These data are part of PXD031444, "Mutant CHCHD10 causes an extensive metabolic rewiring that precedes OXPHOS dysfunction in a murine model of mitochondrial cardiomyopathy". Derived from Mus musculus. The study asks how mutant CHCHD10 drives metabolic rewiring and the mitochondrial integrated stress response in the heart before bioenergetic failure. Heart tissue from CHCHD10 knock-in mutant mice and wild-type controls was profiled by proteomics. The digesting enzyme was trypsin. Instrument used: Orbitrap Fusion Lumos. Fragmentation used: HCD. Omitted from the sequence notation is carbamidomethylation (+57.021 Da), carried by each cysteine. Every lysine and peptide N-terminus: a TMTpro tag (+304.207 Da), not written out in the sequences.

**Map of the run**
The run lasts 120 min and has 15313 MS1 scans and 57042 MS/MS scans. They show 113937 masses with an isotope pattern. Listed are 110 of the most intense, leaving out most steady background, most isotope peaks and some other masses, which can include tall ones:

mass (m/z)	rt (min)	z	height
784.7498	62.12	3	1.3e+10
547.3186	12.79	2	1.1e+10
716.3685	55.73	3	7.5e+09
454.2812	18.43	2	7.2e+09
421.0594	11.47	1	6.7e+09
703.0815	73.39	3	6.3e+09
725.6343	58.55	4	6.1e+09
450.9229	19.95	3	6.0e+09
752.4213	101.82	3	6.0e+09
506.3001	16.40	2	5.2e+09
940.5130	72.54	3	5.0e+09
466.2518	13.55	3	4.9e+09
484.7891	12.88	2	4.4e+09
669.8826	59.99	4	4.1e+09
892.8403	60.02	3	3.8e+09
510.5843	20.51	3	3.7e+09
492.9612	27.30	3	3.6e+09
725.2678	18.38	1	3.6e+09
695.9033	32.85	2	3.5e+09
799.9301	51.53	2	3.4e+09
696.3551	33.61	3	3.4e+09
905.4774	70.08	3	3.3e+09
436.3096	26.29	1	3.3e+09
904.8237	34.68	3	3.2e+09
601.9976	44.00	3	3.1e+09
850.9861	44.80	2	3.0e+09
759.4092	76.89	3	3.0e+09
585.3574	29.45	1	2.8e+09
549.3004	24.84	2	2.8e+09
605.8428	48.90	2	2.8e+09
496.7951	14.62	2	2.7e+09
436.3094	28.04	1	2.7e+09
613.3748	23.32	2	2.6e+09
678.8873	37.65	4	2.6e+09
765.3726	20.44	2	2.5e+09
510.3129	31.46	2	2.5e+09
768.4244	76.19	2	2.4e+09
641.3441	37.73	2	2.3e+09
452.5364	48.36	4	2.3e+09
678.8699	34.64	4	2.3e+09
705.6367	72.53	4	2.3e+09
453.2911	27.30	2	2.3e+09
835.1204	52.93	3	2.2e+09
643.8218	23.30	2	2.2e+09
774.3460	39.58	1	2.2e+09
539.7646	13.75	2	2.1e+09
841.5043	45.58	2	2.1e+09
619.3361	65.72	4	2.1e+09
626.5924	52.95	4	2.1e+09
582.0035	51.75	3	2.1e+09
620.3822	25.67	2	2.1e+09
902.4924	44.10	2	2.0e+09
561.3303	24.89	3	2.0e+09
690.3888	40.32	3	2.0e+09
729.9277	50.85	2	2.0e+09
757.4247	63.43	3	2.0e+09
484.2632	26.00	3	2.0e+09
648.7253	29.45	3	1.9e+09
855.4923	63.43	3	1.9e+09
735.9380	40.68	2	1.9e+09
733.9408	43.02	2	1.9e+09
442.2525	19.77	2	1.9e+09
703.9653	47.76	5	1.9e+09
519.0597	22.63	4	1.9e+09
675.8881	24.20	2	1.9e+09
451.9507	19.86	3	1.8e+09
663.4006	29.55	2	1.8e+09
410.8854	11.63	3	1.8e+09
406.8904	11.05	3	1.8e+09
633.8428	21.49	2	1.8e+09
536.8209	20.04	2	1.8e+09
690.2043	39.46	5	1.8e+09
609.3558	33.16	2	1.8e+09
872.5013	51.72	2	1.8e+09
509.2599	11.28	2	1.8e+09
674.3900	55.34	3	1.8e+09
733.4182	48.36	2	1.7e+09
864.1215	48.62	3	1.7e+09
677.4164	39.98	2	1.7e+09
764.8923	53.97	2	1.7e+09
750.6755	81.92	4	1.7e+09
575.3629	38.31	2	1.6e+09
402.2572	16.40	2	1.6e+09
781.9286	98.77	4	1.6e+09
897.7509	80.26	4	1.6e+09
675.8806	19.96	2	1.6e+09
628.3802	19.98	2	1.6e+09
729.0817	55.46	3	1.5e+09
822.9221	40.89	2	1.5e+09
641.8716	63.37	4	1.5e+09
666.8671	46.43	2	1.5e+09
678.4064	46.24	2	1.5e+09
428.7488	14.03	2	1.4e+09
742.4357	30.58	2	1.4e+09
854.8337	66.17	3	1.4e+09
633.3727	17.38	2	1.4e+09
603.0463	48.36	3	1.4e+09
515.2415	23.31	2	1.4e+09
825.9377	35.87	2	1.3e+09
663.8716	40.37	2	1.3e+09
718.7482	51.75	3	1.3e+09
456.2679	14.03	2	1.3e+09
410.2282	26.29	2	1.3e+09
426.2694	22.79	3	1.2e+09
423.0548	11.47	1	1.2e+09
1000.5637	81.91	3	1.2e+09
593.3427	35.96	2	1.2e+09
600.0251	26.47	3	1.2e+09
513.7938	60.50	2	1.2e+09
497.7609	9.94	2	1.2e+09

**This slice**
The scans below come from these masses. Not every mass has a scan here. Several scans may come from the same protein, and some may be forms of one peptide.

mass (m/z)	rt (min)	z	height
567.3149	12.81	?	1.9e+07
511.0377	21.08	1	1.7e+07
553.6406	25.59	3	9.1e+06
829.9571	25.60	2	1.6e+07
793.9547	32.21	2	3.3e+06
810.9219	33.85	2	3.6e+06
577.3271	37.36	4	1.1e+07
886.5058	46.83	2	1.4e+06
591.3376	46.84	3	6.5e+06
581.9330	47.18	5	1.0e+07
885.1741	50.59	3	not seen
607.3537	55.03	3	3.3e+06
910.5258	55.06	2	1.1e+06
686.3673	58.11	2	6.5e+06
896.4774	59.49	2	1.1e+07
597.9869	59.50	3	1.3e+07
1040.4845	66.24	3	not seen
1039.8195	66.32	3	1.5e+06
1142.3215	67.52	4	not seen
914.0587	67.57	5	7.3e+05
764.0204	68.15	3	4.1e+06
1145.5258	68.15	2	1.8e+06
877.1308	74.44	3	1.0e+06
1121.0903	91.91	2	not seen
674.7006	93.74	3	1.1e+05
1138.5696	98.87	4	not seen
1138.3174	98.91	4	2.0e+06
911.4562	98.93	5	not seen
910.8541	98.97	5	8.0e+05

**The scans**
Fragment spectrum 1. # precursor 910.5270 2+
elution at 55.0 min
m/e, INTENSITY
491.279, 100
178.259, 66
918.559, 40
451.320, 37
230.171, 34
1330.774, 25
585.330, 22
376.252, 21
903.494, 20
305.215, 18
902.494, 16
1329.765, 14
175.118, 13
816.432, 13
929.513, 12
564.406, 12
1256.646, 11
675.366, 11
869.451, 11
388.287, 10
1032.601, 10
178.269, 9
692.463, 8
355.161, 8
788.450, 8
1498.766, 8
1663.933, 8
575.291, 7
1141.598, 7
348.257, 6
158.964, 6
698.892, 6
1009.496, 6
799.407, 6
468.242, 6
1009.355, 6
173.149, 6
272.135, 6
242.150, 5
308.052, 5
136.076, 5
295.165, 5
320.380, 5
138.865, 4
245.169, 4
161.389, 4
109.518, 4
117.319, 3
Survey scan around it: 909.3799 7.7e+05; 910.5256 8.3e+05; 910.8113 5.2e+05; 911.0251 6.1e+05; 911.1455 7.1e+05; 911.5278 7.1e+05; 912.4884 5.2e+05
Annotated peaks:
  451.320 y1
  564.406 y2
  692.463 y3
  918.559 y5
  1032.601 y6
  1329.765 y9
  376.252 b1
  491.279 b2
  675.366 b4
  788.450 b5
  902.494 b6
  1256.646 b9
  348.257 a1
  242.150 int QL
  355.161 int PEQ
  468.242 int PEQL
  305.215 whole tag
Suggested sequence: ADPSLNPEQLK
Match confidence: 0.99
Alternative assignments: none in contention
Source protein: Protein kinase C and casein kinase substrate in neurons protein 2 (Pacsin2, Q9WVE8)

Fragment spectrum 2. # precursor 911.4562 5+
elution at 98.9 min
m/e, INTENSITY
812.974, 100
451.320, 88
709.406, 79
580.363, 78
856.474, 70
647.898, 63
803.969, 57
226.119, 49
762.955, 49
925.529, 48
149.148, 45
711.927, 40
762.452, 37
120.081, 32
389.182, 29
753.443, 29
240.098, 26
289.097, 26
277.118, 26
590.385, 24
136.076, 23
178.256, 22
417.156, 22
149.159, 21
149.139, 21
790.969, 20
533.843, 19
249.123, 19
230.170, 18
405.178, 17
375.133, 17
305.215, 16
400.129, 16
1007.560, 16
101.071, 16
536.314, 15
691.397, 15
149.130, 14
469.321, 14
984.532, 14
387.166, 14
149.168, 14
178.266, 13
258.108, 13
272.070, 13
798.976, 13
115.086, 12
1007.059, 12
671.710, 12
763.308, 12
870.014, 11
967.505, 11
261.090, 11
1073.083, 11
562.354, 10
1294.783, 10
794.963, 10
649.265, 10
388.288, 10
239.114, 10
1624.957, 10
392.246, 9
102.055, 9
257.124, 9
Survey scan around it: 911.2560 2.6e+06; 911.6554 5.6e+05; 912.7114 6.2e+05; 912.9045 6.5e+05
Annotated peaks:
  451.320 y1
  580.363 y2
  709.406 y3
  856.474 y4
  984.532 y5
  392.246 b1
  469.321 b3(2+)
  533.843 b4(2+)
  590.385 b5(2+)
  1294.783 b6
  647.898 b6(2+)
  711.927 b7(2+)
  762.452 b8(2+)
  812.974 b9(2+)
  925.529 b11(2+)
  1007.059 b12(2+)
  562.354 y2-18
  691.397 y3-18
  967.505 y5-17
  753.443 b8-18(2+)
  803.969 b9-18(2+)
  226.119 int PQ
  240.098 int EQ-18
  249.123 int FE-28
  257.124 int QQ
  258.108 int EQ
  261.090 int ME
  277.118 int FE
  289.097 int QC
  375.133 int MEN
  387.166 int FEQ-18
  389.182 int PQY
  405.178 int FEQ
  417.156 int QCQ
  649.265 int PQYME
  763.308 int PQYMEN
  101.071 imm Q
  102.055 imm E
  120.081 imm F
  136.076 imm Y
  305.215 whole tag
  762.955 b8(2+) 13C
  1007.560 b12(2+) 13C
Suggested sequence: SLKELDQTTPQYMENMEQVFEQCQQFEEK at M+3
Match confidence: 0.90
Alternative assignments: SLKELDQTTPQYMEN[Deamidated]MEQVFEQCQQFEEK at M+2 (0.05)
Source protein: Protein kinase C and casein kinase substrate in neurons protein 2 (Pacsin2, Q9WVE8)

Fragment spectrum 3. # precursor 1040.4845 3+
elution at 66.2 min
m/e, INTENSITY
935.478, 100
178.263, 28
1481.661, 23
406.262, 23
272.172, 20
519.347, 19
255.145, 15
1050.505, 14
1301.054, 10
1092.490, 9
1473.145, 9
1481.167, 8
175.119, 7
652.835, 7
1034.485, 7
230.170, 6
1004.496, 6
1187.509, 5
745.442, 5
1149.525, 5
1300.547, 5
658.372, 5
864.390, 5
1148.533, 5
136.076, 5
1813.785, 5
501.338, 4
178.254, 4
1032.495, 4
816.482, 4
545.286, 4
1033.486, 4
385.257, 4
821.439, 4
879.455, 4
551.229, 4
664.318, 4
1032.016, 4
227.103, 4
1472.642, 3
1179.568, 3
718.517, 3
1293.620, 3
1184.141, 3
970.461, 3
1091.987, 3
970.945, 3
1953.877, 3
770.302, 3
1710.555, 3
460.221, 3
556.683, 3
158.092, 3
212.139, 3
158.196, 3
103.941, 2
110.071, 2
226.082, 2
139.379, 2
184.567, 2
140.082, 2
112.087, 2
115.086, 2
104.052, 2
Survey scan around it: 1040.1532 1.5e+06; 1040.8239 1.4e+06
Annotated peaks:
  175.119 y1
  272.172 y2
  385.257 y3
  545.286 y4
  658.372 y5
  821.439 y6
  935.478 y8
  1050.505 y9
  1813.785 y15
  406.262 b1
  519.347 b2
  745.442 b4
  816.482 b5
  652.835 b9(2+)
  1034.485 b15(2+)
  1091.987 b16(2+)
  158.092 y1-17
  255.145 y2-17
  1033.486 y9-17
  501.338 b2-18
  227.103 int PE
  104.052 imm M
  112.087 imm R-17
  136.076 imm Y
  1092.490 b16(2+) 13C
Suggested sequence: TIPEACRGDMMCVNQN[Deamidated]GGYLCIPR at M+2
Match confidence: 0.90
Alternative assignments: none in contention
Source protein: Fibulin-5 (Fbln5, Q9WVH9)

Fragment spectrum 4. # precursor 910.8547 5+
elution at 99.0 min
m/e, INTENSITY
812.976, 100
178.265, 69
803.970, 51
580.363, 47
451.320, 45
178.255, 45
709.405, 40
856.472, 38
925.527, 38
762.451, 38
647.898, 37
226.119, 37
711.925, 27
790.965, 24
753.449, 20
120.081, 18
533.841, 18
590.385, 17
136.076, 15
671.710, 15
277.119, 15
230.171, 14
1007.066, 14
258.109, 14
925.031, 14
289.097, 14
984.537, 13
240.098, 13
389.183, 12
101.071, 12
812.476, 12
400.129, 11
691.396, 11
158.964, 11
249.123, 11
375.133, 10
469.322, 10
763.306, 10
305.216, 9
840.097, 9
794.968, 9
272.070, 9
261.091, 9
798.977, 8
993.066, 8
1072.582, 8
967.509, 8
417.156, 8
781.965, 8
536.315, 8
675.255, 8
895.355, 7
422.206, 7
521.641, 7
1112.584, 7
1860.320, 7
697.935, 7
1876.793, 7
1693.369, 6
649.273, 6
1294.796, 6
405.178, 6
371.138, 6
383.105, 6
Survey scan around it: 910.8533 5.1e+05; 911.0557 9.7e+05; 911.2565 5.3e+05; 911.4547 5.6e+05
Annotated peaks:
  451.320 y1
  580.363 y2
  709.405 y3
  856.472 y4
  984.537 y5
  1112.584 y6
  469.322 b3(2+)
  533.841 b4(2+)
  590.385 b5(2+)
  1294.796 b6
  647.898 b6(2+)
  711.925 b7(2+)
  762.451 b8(2+)
  812.976 b9(2+)
  925.527 b11(2+)
  1007.066 b12(2+)
  1072.582 b13(2+)
  691.396 y3-18
  967.509 y5-17
  753.449 b8-18(2+)
  803.970 b9-18(2+)
  226.119 int PQ
  240.098 int EQ-18
  249.123 int FE-28
  258.109 int EQ
  261.091 int ME
  277.119 int FE
  289.097 int QC
  375.133 int MEN
  389.183 int PQY
  405.178 int FEQ
  417.156 int QCQ
  763.306 int PQYMEN
  101.071 imm Q
  120.081 imm F
  136.076 imm Y
  305.216 whole tag
Suggested sequence: SLKELDQTTPQYMENMEQVFEQCQQFEEK
Match confidence: 0.99
Alternative assignments: none in contention
Source protein: Protein kinase C and casein kinase substrate in neurons protein 2 (Pacsin2, Q9WVE8)

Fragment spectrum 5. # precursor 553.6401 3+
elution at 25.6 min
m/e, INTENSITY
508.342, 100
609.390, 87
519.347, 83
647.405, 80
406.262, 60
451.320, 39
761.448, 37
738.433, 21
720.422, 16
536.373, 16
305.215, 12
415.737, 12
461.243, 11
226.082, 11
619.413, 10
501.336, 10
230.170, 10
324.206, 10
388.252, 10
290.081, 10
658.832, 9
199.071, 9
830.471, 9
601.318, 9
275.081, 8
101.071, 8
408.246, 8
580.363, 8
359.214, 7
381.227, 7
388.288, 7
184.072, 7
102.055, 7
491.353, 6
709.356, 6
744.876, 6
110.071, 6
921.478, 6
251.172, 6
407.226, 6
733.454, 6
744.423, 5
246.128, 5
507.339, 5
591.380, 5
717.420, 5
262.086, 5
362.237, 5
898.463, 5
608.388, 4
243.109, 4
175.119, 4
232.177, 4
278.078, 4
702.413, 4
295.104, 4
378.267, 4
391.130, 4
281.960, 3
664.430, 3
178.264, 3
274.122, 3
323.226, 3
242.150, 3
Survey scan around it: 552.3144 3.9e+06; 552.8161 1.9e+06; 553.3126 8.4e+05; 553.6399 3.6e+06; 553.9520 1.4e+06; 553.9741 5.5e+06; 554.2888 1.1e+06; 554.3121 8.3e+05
Annotated peaks:
  451.320 y1
  508.342 y2
  609.390 y3
  738.433 y4
  898.463 y5
  406.262 b1
  519.347 b2
  647.405 b3
  761.448 b4
  921.478 b5
  591.380 y3-18
  720.422 y4-18
  501.336 b2-18
  744.423 b4-17
  378.267 a1
  491.353 a2
  619.413 a3
  733.454 a4
  242.150 int LQ
  243.109 int QN
  262.086 int CE-28
  275.081 int NC
  290.081 int CE
  391.130 int CET
  101.071 imm Q
  102.055 imm E
  305.215 whole tag
Suggested sequence: TLQNCETGK
Match confidence: 0.99
Alternative assignments: none in contention
Source protein: ADP-ribose glycohydrolase MACROD1 (Macrod1, Q922B1)

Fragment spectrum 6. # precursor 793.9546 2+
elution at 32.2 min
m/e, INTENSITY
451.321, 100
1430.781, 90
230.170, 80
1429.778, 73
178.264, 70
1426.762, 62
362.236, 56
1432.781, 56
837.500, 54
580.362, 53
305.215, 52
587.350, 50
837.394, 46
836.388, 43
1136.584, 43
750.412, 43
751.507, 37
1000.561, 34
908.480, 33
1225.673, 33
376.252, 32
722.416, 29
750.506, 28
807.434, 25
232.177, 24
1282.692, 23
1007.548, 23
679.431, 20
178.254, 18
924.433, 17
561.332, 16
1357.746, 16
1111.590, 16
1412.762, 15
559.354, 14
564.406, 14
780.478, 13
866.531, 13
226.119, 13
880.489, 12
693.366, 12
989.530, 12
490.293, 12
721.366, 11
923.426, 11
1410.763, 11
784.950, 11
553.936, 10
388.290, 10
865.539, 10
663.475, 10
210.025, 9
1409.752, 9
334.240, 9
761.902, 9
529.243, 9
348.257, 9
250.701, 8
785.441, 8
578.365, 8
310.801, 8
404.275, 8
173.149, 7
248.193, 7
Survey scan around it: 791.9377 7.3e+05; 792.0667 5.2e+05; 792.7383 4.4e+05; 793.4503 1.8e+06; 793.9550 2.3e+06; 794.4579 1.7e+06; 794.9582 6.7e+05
Annotated peaks:
  451.321 y1
  580.362 y2
  679.431 y3
  780.478 y4
  837.500 y5
  1000.561 y6
  1225.673 y8
  362.236 b1
  587.350 b3
  750.412 b4
  807.434 b5
  908.480 b6
  1007.548 b7
  1136.584 b8
  1111.590 y7-17
  989.530 b7-18
  334.240 a1
  559.354 a3
  722.416 a4
  880.489 a6
  784.950 precursor-18(2+)
  785.441 precursor-17(2+)
  305.215 whole tag
Suggested sequence: GPQYGTVEK
Match confidence: 0.99
Alternative assignments: none in contention
Source protein: Protein kinase C and casein kinase substrate in neurons protein 2 (Pacsin2, Q9WVE8)

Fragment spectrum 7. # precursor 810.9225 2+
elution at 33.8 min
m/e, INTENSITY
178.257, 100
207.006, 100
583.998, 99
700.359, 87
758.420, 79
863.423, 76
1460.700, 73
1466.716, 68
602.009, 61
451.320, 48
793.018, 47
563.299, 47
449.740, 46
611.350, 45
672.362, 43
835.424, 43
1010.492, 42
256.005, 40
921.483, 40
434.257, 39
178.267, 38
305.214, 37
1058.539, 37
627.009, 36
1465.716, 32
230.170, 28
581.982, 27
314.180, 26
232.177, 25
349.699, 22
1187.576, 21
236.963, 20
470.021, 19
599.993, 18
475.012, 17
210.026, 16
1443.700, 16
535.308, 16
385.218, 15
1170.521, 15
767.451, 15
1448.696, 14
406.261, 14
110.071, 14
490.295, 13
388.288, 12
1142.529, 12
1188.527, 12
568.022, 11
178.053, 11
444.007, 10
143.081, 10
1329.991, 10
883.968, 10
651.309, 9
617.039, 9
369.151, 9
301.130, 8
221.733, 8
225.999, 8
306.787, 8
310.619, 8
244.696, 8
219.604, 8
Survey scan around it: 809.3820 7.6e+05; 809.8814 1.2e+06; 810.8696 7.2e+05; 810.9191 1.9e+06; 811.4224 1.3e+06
Annotated peaks:
  451.320 y1
  611.350 y2
  758.420 y3
  921.483 y4
  1058.539 y5
  1187.576 y6
  434.257 b1
  563.299 b2
  700.359 b3
  863.423 b4
  1010.492 b5
  1170.521 b6
  406.261 a1
  535.308 a2
  672.362 a3
  835.424 a4
  1142.529 a6
  110.071 imm H
  305.214 whole tag
Suggested sequence: EEHYFCK
Match confidence: 0.99
Alternative assignments: none in contention
Source protein: ADP-ribose glycohydrolase MACROD1 (Macrod1, Q922B1)

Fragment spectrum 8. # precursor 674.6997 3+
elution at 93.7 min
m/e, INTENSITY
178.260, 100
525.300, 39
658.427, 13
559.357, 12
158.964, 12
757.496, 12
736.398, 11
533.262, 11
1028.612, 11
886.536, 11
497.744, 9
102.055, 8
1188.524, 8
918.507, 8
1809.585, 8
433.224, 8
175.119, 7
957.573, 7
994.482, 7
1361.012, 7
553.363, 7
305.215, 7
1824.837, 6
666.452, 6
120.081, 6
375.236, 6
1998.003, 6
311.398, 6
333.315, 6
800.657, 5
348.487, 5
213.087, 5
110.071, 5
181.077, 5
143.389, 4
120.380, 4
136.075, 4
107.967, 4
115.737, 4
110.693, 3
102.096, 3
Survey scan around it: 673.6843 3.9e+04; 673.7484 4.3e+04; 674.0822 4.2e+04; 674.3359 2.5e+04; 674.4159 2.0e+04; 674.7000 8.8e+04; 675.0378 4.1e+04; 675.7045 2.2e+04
Annotated peaks:
  175.119 y1
  375.236 y3
  559.357 y5
  658.427 y6
  757.496 y7
  886.536 y8
  957.573 y9
  1028.612 y10
  525.300 b2
  736.398 b4
  994.482 b6
  102.055 imm E
  136.075 imm Y
  305.215 whole tag
Suggested sequence: GYPNEEAAEVVLASLR
Match confidence: 0.99
Alternative assignments: none in contention
Source protein: ADP-ribose glycohydrolase MACROD1 (Macrod1, Q922B1)

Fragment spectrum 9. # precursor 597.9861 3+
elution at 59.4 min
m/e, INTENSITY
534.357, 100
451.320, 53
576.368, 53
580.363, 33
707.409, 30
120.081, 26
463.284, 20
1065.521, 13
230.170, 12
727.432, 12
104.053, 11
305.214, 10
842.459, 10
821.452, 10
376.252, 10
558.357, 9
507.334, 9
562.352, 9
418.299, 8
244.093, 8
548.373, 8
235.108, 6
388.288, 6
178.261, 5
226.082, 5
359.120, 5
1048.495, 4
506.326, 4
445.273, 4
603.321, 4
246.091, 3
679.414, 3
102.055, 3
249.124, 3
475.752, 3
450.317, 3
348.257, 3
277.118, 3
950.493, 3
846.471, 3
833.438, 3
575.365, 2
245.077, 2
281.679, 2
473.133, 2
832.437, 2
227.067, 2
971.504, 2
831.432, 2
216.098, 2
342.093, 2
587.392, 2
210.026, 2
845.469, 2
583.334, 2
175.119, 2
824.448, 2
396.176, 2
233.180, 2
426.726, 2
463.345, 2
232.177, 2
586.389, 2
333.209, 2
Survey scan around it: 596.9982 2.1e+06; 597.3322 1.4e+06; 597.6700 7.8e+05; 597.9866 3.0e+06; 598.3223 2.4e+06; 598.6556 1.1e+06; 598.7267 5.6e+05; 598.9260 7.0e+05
Annotated peaks:
  451.320 y1
  580.363 y2
  727.432 y3
  842.459 y4
  971.504 y5
  376.252 b1
  463.284 b2
  576.368 b3
  707.409 b4
  821.452 b5
  950.493 b6
  1065.521 b7
  562.352 y2-18
  281.679 y2-18(2+)
  824.448 y4-18
  445.273 b2-18
  558.357 b3-18
  1048.495 b7-17
  348.257 a1
  548.373 a3
  679.414 a4
  216.098 int NE-28
  226.082 int NE-18
  227.067 int ED-18
  244.093 int NE
  245.077 int ED
  246.091 int MN
  249.124 int FE-28
  277.118 int FE
  359.120 int NED
  102.055 imm E
  104.053 imm M
  120.081 imm F
  305.214 whole tag
Suggested sequence: ASLMNEDFEK
Match confidence: 0.99
Alternative assignments: none in contention
Source protein: Protein kinase C and casein kinase substrate in neurons protein 2 (Pacsin2, Q9WVE8)

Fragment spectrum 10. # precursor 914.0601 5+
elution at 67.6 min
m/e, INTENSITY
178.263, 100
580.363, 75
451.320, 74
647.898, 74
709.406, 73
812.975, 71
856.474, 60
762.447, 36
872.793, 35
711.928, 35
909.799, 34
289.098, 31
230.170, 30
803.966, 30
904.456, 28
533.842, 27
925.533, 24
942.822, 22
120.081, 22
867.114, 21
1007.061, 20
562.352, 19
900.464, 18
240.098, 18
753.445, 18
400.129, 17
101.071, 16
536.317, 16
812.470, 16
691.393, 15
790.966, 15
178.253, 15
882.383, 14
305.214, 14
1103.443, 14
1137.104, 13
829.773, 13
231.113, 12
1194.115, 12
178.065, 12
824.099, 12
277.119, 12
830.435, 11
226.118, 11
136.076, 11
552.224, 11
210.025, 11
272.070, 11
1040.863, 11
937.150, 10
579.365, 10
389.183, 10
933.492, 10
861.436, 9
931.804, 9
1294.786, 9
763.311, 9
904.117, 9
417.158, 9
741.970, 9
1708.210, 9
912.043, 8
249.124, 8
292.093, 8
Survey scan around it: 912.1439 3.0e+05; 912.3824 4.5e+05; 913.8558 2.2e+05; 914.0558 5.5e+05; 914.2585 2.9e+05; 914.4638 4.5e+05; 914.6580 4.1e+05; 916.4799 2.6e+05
Compared with scan 4, the neutral mass is about 16.03 Da heavier. Shared peaks include that scan's b8(2+), b9(2+), b11(2+), b12(2+), y1, y2, y3 and y4.
Annotated peaks:
  451.320 y1
  580.363 y2
  709.406 y3
  856.474 y4
  533.842 b4(2+)
  1294.786 b6
  647.898 b6(2+)
  711.928 b7(2+)
  762.447 b8(2+)
  812.975 b9(2+)
  925.533 b11(2+)
  1007.061 b12(2+)
  1137.104 b14(2+)
  1194.115 b15(2+)
  562.352 y2-18
  691.393 y3-18
  753.445 b8-18(2+)
  803.966 b9-18(2+)
  226.118 int PQ
  249.124 int FE-28
  277.119 int FE
  289.098 int QC
  389.183 int PQY
  417.158 int QCQ
  763.311 int PQYMEN
  101.071 imm Q
  120.081 imm F
  136.076 imm Y
  305.214 whole tag
Suggested sequence: SLKELDQTTPQYMENM[Oxidation]EQVFEQCQQFEEK
Match confidence: 0.85
Alternative assignments: none in contention
Source protein: Protein kinase C and casein kinase substrate in neurons protein 2 (Pacsin2, Q9WVE8)

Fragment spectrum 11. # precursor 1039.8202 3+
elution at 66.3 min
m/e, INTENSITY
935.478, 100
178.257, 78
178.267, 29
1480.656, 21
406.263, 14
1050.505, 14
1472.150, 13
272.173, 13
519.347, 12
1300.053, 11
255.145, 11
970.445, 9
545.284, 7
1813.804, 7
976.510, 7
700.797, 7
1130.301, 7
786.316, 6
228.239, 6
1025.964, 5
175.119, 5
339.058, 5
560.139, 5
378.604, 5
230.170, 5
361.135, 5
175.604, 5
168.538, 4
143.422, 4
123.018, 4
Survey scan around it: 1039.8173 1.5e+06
Annotated peaks:
  175.119 y1
  272.173 y2
  545.284 y4
  935.478 y8
  1050.505 y9
  1300.053 y22(2+)
  406.263 b1
  519.347 b2
  976.510 b6
  970.445 b14(2+)
  255.145 y2-17
  1025.964 b15-17(2+)
Suggested sequence: TIPEACRGDMMCVNQN[Deamidated]GGYLCIPR
Match confidence: 0.90
Alternative assignments: none in contention
Source protein: Fibulin-5 (Fbln5, Q9WVH9)

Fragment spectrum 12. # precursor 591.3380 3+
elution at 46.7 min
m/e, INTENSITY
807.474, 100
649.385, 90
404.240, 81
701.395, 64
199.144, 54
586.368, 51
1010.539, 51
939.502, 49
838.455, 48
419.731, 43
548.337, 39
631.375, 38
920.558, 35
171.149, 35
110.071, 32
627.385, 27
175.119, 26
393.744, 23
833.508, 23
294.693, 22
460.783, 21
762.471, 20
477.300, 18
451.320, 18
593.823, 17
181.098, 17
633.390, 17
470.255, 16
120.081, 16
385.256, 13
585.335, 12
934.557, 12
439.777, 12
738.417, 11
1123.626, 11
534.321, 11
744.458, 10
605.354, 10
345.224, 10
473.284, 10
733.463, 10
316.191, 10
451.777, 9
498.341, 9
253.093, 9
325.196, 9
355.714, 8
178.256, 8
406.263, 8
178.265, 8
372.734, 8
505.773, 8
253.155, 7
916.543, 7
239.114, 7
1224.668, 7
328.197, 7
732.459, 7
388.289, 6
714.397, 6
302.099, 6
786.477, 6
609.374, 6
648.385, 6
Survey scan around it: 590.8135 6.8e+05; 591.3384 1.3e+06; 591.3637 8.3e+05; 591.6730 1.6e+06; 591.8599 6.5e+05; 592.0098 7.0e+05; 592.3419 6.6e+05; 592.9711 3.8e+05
Annotated peaks:
  175.119 y1
  345.224 y3
  473.284 y4
  586.368 y5
  701.395 y6
  838.455 y7
  419.731 y7(2+)
  939.502 y8
  470.255 y8(2+)
  1010.539 y9
  505.773 y9(2+)
  1123.626 y10
  1224.668 y11
  406.263 b1
  477.300 b2
  548.337 b3
  649.385 b4
  762.471 b5
  833.508 b6
  934.557 b7
  593.823 b9(2+)
  714.397 b11(2+)
  328.197 y3-17
  631.375 b4-18
  744.458 b5-18
  916.543 b7-18
  585.335 precursor-18(3+)
  239.114 int TH
  253.093 int HD
  110.071 imm H
Suggested sequence: TAATIATHDLQAVR
Match confidence: 0.99
Alternative assignments: none in contention
Source protein: Leucine-rich repeat-containing protein 47 (Lrrc47, Q505F5)

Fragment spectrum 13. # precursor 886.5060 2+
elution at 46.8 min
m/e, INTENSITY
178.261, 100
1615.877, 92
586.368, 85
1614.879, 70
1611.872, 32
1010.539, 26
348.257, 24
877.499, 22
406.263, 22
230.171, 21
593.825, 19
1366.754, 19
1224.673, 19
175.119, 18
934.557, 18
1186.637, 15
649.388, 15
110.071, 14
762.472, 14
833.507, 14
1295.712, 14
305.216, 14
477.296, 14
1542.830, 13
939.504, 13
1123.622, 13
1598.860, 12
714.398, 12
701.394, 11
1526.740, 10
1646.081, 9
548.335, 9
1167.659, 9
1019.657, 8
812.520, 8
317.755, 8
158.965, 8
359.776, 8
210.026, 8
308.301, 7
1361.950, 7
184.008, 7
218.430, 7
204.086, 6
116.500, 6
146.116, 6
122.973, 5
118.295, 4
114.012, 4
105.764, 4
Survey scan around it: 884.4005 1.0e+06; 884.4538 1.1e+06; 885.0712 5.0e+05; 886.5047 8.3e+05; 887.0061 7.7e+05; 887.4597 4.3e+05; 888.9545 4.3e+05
Same neutral mass as scan 12, in a different charge state and at about the same time. The peaks in common include that scan's b11(2+), y1, y5, y6, y8, y9, y10 and y11.
Annotated peaks:
  175.119 y1
  586.368 y5
  701.394 y6
  939.504 y8
  1010.539 y9
  1123.622 y10
  1224.673 y11
  1295.712 y12
  1366.754 y13
  406.263 b1
  477.296 b2
  548.335 b3
  649.388 b4
  762.472 b5
  833.507 b6
  934.557 b7
  1186.637 b9
  593.825 b9(2+)
  714.398 b11(2+)
  877.499 precursor-18(2+)
  110.071 imm H
  305.216 whole tag
Suggested sequence: TAATIATHDLQAVR
Match confidence: 0.99
Alternative assignments: none in contention
Source protein: Leucine-rich repeat-containing protein 47 (Lrrc47, Q505F5)

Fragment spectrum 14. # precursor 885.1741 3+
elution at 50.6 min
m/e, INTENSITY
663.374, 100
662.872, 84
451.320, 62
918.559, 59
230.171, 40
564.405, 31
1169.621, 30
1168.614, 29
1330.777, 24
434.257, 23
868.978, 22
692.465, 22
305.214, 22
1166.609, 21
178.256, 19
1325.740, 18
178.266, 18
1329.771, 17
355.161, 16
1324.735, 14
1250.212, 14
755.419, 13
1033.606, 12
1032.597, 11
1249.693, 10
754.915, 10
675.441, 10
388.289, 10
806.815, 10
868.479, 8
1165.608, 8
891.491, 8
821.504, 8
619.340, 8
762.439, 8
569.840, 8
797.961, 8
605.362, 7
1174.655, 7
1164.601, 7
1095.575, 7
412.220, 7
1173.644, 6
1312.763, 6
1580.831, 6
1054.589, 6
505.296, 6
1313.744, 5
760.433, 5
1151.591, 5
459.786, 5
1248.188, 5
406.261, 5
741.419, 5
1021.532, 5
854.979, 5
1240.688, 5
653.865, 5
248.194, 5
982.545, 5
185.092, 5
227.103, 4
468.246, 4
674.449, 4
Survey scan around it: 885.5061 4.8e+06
Against scan 1, the neutral mass is about 833.46 Da heavier. Shared peaks include that scan's y1, y2, y3, y5, y6 and y9. Shifted by that mass: that scan's b2 to 1324.735 (b7 here).
Annotated peaks:
  451.320 y1
  564.405 y2
  692.465 y3
  821.504 y4
  918.559 y5
  459.786 y5(2+)
  1032.597 y6
  1329.771 y9
  434.257 b1
  505.296 b2
  619.340 b3
  569.840 b5(2+)
  605.362 b6(2+)
  1324.735 b7
  662.872 b7(2+)
  754.915 b9(2+)
  868.479 b11(2+)
  674.449 y3-18
  675.441 y3-17
  653.865 b7-18(2+)
  406.261 a1
  185.092 int PS
  227.103 int PE
  355.161 int PEQ
  412.220 int PSLN
  468.246 int PEQL
  305.214 whole tag
  663.374 b7(2+) 13C
  755.419 b9(2+) 13C
  1033.606 y6 13C
  1325.740 b7 13C
  1330.777 y9 13C
Suggested sequence: EANSKADPSLNPEQLK
Match confidence: 0.99
Alternative assignments: none in contention
Source protein: Protein kinase C and casein kinase substrate in neurons protein 2 (Pacsin2, Q9WVE8)

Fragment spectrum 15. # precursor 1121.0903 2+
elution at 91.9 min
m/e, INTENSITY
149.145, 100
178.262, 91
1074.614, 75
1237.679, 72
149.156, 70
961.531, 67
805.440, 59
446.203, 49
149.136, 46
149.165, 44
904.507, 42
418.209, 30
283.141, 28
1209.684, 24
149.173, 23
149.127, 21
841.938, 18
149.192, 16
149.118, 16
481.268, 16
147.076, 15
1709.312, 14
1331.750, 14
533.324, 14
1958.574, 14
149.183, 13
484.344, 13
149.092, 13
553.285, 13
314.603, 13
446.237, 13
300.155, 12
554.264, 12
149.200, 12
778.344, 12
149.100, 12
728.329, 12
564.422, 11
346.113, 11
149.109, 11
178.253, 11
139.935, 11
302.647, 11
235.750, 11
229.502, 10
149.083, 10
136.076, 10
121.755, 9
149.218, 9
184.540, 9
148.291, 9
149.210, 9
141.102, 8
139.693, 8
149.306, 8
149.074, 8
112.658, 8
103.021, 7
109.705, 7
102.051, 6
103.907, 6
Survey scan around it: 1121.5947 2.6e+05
Annotated peaks:
  147.076 y1
  533.324 b2
  805.440 b5
  904.507 b6
  961.531 b7
  1074.614 b8
  1237.679 b9
  1209.684 a9
  283.141 int PAN
  300.155 int VEA
  446.203 int YPAN
  136.076 imm Y
Suggested sequence: LDSGQVGLYPANYVEAIQ
Match confidence: 0.90
Alternative assignments: none in contention
Source protein: Protein kinase C and casein kinase substrate in neurons protein 2 (Pacsin2, Q9WVE8)

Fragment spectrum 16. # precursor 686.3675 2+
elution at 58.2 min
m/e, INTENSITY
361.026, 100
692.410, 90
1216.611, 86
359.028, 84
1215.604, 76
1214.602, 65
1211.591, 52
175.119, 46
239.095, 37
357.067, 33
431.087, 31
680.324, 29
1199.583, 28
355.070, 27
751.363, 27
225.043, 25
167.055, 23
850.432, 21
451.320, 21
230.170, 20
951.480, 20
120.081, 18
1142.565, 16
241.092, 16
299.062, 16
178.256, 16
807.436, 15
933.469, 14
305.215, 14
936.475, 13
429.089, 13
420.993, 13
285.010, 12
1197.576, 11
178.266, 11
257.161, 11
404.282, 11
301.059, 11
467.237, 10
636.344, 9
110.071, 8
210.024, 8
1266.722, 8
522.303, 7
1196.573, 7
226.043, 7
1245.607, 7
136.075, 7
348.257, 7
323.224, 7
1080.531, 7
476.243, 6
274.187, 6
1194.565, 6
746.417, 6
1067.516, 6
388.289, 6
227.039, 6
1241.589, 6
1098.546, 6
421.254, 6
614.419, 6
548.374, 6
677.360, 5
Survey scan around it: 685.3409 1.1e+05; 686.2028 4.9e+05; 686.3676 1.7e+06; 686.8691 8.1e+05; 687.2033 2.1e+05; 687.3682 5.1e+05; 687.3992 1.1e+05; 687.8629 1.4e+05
Annotated peaks:
  175.119 y1
  274.187 y2
  421.254 y3
  522.303 y4
  692.410 y6
  807.436 y7
  936.475 y8
  680.324 b3
  751.363 b4
  850.432 b5
  951.480 b6
  1098.546 b7
  257.161 y2-17
  933.469 b6-18
  1080.531 b7-18
  677.360 precursor-18(2+)
  120.081 imm F
  305.215 whole tag
Suggested sequence: MEDAVTFVR
Match confidence: 0.99
Alternative assignments: none in contention
Source protein: FAST kinase domain-containing protein 2, mitochondrial (Fastkd2, Q922E6)

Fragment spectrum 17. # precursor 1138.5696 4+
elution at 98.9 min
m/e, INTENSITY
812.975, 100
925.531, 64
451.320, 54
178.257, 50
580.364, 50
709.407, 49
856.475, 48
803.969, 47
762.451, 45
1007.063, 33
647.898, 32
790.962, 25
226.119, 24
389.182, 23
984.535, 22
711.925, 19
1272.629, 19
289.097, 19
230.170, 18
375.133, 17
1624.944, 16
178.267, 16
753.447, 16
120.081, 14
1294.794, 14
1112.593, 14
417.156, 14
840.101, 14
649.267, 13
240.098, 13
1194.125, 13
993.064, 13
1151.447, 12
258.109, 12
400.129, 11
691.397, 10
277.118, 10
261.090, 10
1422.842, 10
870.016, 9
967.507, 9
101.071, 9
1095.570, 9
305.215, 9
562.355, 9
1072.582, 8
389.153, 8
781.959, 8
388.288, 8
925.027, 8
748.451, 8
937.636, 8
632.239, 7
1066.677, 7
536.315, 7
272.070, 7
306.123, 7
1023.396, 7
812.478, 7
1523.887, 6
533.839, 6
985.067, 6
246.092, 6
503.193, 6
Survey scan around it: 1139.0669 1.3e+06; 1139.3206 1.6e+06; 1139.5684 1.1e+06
Annotated peaks:
  451.320 y1
  580.364 y2
  709.407 y3
  856.475 y4
  984.535 y5
  1112.593 y6
  1272.629 y7
  937.636 b3
  1066.677 b4
  533.839 b4(2+)
  1294.794 b6
  647.898 b6(2+)
  1422.842 b7
  711.925 b7(2+)
  1523.887 b8
  762.451 b8(2+)
  1624.944 b9
  812.975 b9(2+)
  925.531 b11(2+)
  1007.063 b12(2+)
  1072.582 b13(2+)
  1194.125 b15(2+)
  562.355 y2-18
  691.397 y3-18
  967.507 y5-17
  1095.570 y6-17
  753.447 b8-18(2+)
  803.969 b9-18(2+)
  226.119 int PQ
  240.098 int EQ-18
  246.092 int NM
  258.109 int EQ
  261.090 int ME
  277.118 int FE
  289.097 int QC
  375.133 int MEN
  389.153 int MEQ
  389.182 int PQY
  417.156 int QCQ
  503.193 int NMEQ
  649.267 int PQYME
  101.071 imm Q
  120.081 imm F
  305.215 whole tag
Suggested sequence: SLKELDQTTPQYMENMEQVFEQCQQFEEK at M+1
Match confidence: 0.98
Alternative assignments: none in contention
Source protein: Protein kinase C and casein kinase substrate in neurons protein 2 (Pacsin2, Q9WVE8)

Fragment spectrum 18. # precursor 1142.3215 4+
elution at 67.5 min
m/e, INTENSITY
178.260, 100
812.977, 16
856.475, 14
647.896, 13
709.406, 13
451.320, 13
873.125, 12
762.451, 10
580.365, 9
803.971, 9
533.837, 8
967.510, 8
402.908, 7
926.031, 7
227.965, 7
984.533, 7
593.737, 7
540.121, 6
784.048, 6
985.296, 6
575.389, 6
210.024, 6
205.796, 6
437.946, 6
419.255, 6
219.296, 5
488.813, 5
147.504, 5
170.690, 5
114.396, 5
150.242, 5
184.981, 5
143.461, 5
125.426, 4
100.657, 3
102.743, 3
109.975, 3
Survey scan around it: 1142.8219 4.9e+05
Annotated peaks:
  451.320 y1
  580.365 y2
  709.406 y3
  856.475 y4
  984.533 y5
  533.837 b4(2+)
  647.896 b6(2+)
  762.451 b8(2+)
  812.977 b9(2+)
  967.510 y5-17
  803.971 b9-18(2+)
Suggested sequence: SLKELDQTTPQYM[Oxidation]ENMEQVFEQCQQFEEK
Match confidence: 0.45
Alternative assignments: SLKELDQTTPQYMENM[Oxidation]EQVFEQCQQFEEK (0.45)
Source protein: Protein kinase C and casein kinase substrate in neurons protein 2 (Pacsin2, Q9WVE8)

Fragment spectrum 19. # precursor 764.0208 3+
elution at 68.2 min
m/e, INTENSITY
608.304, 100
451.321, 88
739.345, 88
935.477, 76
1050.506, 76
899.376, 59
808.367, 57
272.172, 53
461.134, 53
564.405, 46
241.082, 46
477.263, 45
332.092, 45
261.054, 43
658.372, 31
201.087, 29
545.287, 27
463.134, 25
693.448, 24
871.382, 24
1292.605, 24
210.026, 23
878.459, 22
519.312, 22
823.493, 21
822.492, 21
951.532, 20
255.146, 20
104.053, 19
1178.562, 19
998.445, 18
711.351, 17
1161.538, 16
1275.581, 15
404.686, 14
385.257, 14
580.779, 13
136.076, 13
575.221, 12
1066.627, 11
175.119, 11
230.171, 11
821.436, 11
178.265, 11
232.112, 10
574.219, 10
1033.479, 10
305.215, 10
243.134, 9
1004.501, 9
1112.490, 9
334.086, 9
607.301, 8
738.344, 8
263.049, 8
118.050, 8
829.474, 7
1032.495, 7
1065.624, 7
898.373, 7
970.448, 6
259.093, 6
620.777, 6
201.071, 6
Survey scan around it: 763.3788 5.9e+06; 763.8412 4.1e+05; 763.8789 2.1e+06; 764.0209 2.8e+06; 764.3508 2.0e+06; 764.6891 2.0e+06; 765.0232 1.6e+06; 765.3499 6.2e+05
Against scan 11, the neutral mass is about 827.40 Da lighter. Shared peaks include that scan's y1, y2, y4, y8 and y9.
Annotated peaks:
  175.119 y1
  272.172 y2
  385.257 y3
  545.287 y4
  658.372 y5
  821.436 y6
  878.459 y7
  935.477 y8
  1050.506 y9
  1178.562 y10
  1292.605 y11
  477.263 b2
  608.304 b3
  739.345 b4
  899.376 b5
  998.445 b6
  1112.490 b7
  255.146 y2-17
  1033.479 y9-17
  1161.538 y10-17
  1275.581 y11-17
  711.351 a4
  871.382 a5
  970.448 a6
  104.053 imm M
  136.076 imm Y
  305.215 whole tag
Suggested sequence: GDMMCVNQN[Deamidated]GGYLCIPR
Match confidence: 0.99
Alternative assignments: none in contention
Source protein: Fibulin-5 (Fbln5, Q9WVH9)

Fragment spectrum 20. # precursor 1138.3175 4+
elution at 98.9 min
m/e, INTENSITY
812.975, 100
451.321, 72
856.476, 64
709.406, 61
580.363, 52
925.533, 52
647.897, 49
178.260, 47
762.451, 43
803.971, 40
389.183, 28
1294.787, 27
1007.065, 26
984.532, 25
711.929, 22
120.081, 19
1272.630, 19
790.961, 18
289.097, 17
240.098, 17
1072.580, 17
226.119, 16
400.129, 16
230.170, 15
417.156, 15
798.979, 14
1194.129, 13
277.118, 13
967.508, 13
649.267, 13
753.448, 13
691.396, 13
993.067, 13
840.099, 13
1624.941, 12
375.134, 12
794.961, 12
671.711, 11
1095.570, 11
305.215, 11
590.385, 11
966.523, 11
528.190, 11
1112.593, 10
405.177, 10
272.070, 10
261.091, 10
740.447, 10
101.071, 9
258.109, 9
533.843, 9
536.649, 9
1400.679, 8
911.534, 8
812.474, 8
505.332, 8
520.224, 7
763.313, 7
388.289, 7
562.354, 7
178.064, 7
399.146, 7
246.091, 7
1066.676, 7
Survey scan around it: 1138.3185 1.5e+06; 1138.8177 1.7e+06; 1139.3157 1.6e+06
The same neutral mass as scan 4, at another charge and at about the same time. Shared peaks include scan 4's b12(2+), b13(2+), y1, y2, y3, y4, y5 and y6.
Annotated peaks:
  451.321 y1
  580.363 y2
  709.406 y3
  856.476 y4
  984.532 y5
  1112.593 y6
  1272.630 y7
  1400.679 y8
  505.332 b2
  1066.676 b4
  533.843 b4(2+)
  590.385 b5(2+)
  1294.787 b6
  647.897 b6(2+)
  711.929 b7(2+)
  762.451 b8(2+)
  1624.941 b9
  812.975 b9(2+)
  925.533 b11(2+)
  1007.065 b12(2+)
  1072.580 b13(2+)
  1194.129 b15(2+)
  562.354 y2-18
  691.396 y3-18
  966.523 y5-18
  967.508 y5-17
  1095.570 y6-17
  753.448 b8-18(2+)
  803.971 b9-18(2+)
  226.119 int PQ
  240.098 int EQ-18
  246.091 int NM
  258.109 int EQ
  261.091 int ME
  277.118 int FE
  289.097 int QC
  375.134 int MEN
  389.183 int PQY
  405.177 int FEQ
  417.156 int QCQ
  520.224 int PQYM
  649.267 int PQYME
  763.313 int PQYMEN
  101.071 imm Q
  120.081 imm F
  305.215 whole tag
Suggested sequence: SLKELDQTTPQYMENMEQVFEQCQQFEEK
Match confidence: 0.99
Alternative assignments: none in contention
Source protein: Protein kinase C and casein kinase substrate in neurons protein 2 (Pacsin2, Q9WVE8)

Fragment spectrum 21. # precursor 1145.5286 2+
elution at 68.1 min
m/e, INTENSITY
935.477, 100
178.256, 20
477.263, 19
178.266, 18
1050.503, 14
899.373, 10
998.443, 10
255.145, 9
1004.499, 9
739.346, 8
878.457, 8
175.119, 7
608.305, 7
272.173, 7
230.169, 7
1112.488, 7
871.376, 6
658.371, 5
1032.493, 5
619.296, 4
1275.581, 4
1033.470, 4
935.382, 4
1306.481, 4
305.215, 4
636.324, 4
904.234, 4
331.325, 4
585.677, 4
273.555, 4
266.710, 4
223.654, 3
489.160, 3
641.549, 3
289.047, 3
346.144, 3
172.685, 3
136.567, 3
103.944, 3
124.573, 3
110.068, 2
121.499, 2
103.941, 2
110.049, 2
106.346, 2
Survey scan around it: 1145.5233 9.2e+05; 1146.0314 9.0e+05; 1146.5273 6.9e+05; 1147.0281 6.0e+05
The same neutral mass as scan 19, in a different charge state and at about the same time. Shared peaks include that scan's b6, b7, y1, y2, y5, y7, y8 and y9.
Annotated peaks:
  175.119 y1
  272.173 y2
  658.371 y5
  878.457 y7
  935.477 y8
  1050.503 y9
  477.263 b2
  608.305 b3
  739.346 b4
  899.373 b5
  998.443 b6
  1112.488 b7
  255.145 y2-17
  1033.470 y9-17
  1275.581 y11-17
  871.376 a5
  305.215 whole tag
Suggested sequence: GDMMCVNQN[Deamidated]GGYLCIPR
Match confidence: 0.90
Alternative assignments: none in contention
Source protein: Fibulin-5 (Fbln5, Q9WVH9)

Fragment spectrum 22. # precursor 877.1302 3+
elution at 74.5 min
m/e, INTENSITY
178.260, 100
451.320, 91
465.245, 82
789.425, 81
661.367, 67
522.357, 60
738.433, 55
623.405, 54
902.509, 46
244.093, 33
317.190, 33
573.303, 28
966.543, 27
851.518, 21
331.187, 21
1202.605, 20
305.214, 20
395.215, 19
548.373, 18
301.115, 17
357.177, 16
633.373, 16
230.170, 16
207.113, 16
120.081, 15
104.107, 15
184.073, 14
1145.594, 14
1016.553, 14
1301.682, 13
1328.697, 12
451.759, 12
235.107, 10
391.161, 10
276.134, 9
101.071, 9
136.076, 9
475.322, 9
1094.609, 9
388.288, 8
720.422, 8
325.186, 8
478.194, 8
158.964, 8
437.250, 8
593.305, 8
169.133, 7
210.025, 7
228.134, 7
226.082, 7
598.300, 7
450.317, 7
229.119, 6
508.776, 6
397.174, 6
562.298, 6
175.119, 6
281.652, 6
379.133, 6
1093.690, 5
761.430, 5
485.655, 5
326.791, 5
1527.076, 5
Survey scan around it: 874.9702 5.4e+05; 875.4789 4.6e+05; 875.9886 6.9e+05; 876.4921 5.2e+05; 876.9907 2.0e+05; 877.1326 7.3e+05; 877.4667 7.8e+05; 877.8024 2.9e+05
Annotated peaks:
  451.320 y1
  522.357 y2
  623.405 y3
  738.433 y4
  851.518 y5
  966.543 y6
  1094.609 y7
  1328.697 y9
  465.245 b1
  562.298 b2
  661.367 b3
  789.425 b4
  902.509 b5
  1016.553 b6
  1145.594 b7
  1301.682 b9
  720.422 y4-18
  437.250 a1
  633.373 a3
  761.430 a4
  207.113 int SF-28
  226.082 int NE-18
  228.134 int VQ
  229.119 int DL
  235.107 int SF
  244.093 int NE
  276.134 int FQ
  301.115 int NEG
  325.186 int PVQ
  357.177 int LNE
  391.161 int FQD
  478.194 int SFQD
  101.071 imm Q
  120.081 imm F
  305.214 whole tag
Suggested sequence: CPVQLNEGVSFQDLDTAK
Match confidence: 0.99
Alternative assignments: none in contention
Source protein: RAB7A-interacting MON1-CCZ1 complex subunit 1 (Rimoc1, Q8BR90)

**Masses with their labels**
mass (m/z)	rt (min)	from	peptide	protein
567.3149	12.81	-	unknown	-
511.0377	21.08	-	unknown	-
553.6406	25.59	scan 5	TLQNCETGK	Macrod1
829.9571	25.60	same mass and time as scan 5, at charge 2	TLQNCETGK	Macrod1
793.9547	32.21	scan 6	GPQYGTVEK	Pacsin2
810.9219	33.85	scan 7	EEHYFCK	Macrod1
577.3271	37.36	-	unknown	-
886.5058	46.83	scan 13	TAATIATHDLQAVR	Lrrc47
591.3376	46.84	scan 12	TAATIATHDLQAVR	Lrrc47
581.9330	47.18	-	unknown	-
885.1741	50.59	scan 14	EANSKADPSLNPEQLK	Pacsin2
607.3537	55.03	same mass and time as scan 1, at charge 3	ADPSLNPEQLK	Pacsin2
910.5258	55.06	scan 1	ADPSLNPEQLK	Pacsin2
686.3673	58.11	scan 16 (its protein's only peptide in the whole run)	MEDAVTFVR	Fastkd2 (rests on one peptide)
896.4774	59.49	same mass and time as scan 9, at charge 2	ASLMNEDFEK	Pacsin2
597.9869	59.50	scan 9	ASLMNEDFEK	Pacsin2
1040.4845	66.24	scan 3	TIPEACRGDMMCVNQN[Deamidated]GGYLCIPR at M+2	Fbln5
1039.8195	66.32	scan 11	TIPEACRGDMMCVNQN[Deamidated]GGYLCIPR	Fbln5
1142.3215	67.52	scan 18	SLKELDQTTPQYM[Oxidation]ENMEQVFEQCQQFEEK (site uncertain)	Pacsin2
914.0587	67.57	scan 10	SLKELDQTTPQYMENM[Oxidation]EQVFEQCQQFEEK	Pacsin2
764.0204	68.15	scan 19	GDMMCVNQN[Deamidated]GGYLCIPR	Fbln5
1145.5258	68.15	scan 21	GDMMCVNQN[Deamidated]GGYLCIPR	Fbln5
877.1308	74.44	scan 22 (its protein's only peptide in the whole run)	CPVQLNEGVSFQDLDTAK	Rimoc1 (rests on one peptide)
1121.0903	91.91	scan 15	LDSGQVGLYPANYVEAIQ	Pacsin2
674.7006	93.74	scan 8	GYPNEEAAEVVLASLR	Macrod1
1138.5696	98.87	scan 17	SLKELDQTTPQYMENMEQVFEQCQQFEEK at M+1	Pacsin2
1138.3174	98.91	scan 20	SLKELDQTTPQYMENMEQVFEQCQQFEEK	Pacsin2
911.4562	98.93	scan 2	SLKELDQTTPQYMENMEQVFEQCQQFEEK at M+3	Pacsin2
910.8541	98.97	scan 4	SLKELDQTTPQYMENMEQVFEQCQQFEEK	Pacsin2

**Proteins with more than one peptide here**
- Scans 1, 2, 4, 6, 9, 10, 14, 15, 17, 18 and 20: 6 peptides of Protein kinase C and casein kinase substrate in neurons protein 2 (Pacsin2, Q9WVE8). These scans cover residues 73-81, 102-111, 173-188, 211-239 and 469-486 of its 486 residues.
- Scans 3, 11, 19 and 21: 2 peptides of Fibulin-5 (Fbln5, Q9WVH9). These scans cover residues 48-71 of its 448 residues.
- Scans 5, 7 and 8: 3 peptides of ADP-ribose glycohydrolase MACROD1 (Macrod1, Q922B1). These scans cover residues 109-115, 199-207 and 271-286 of its 323 residues.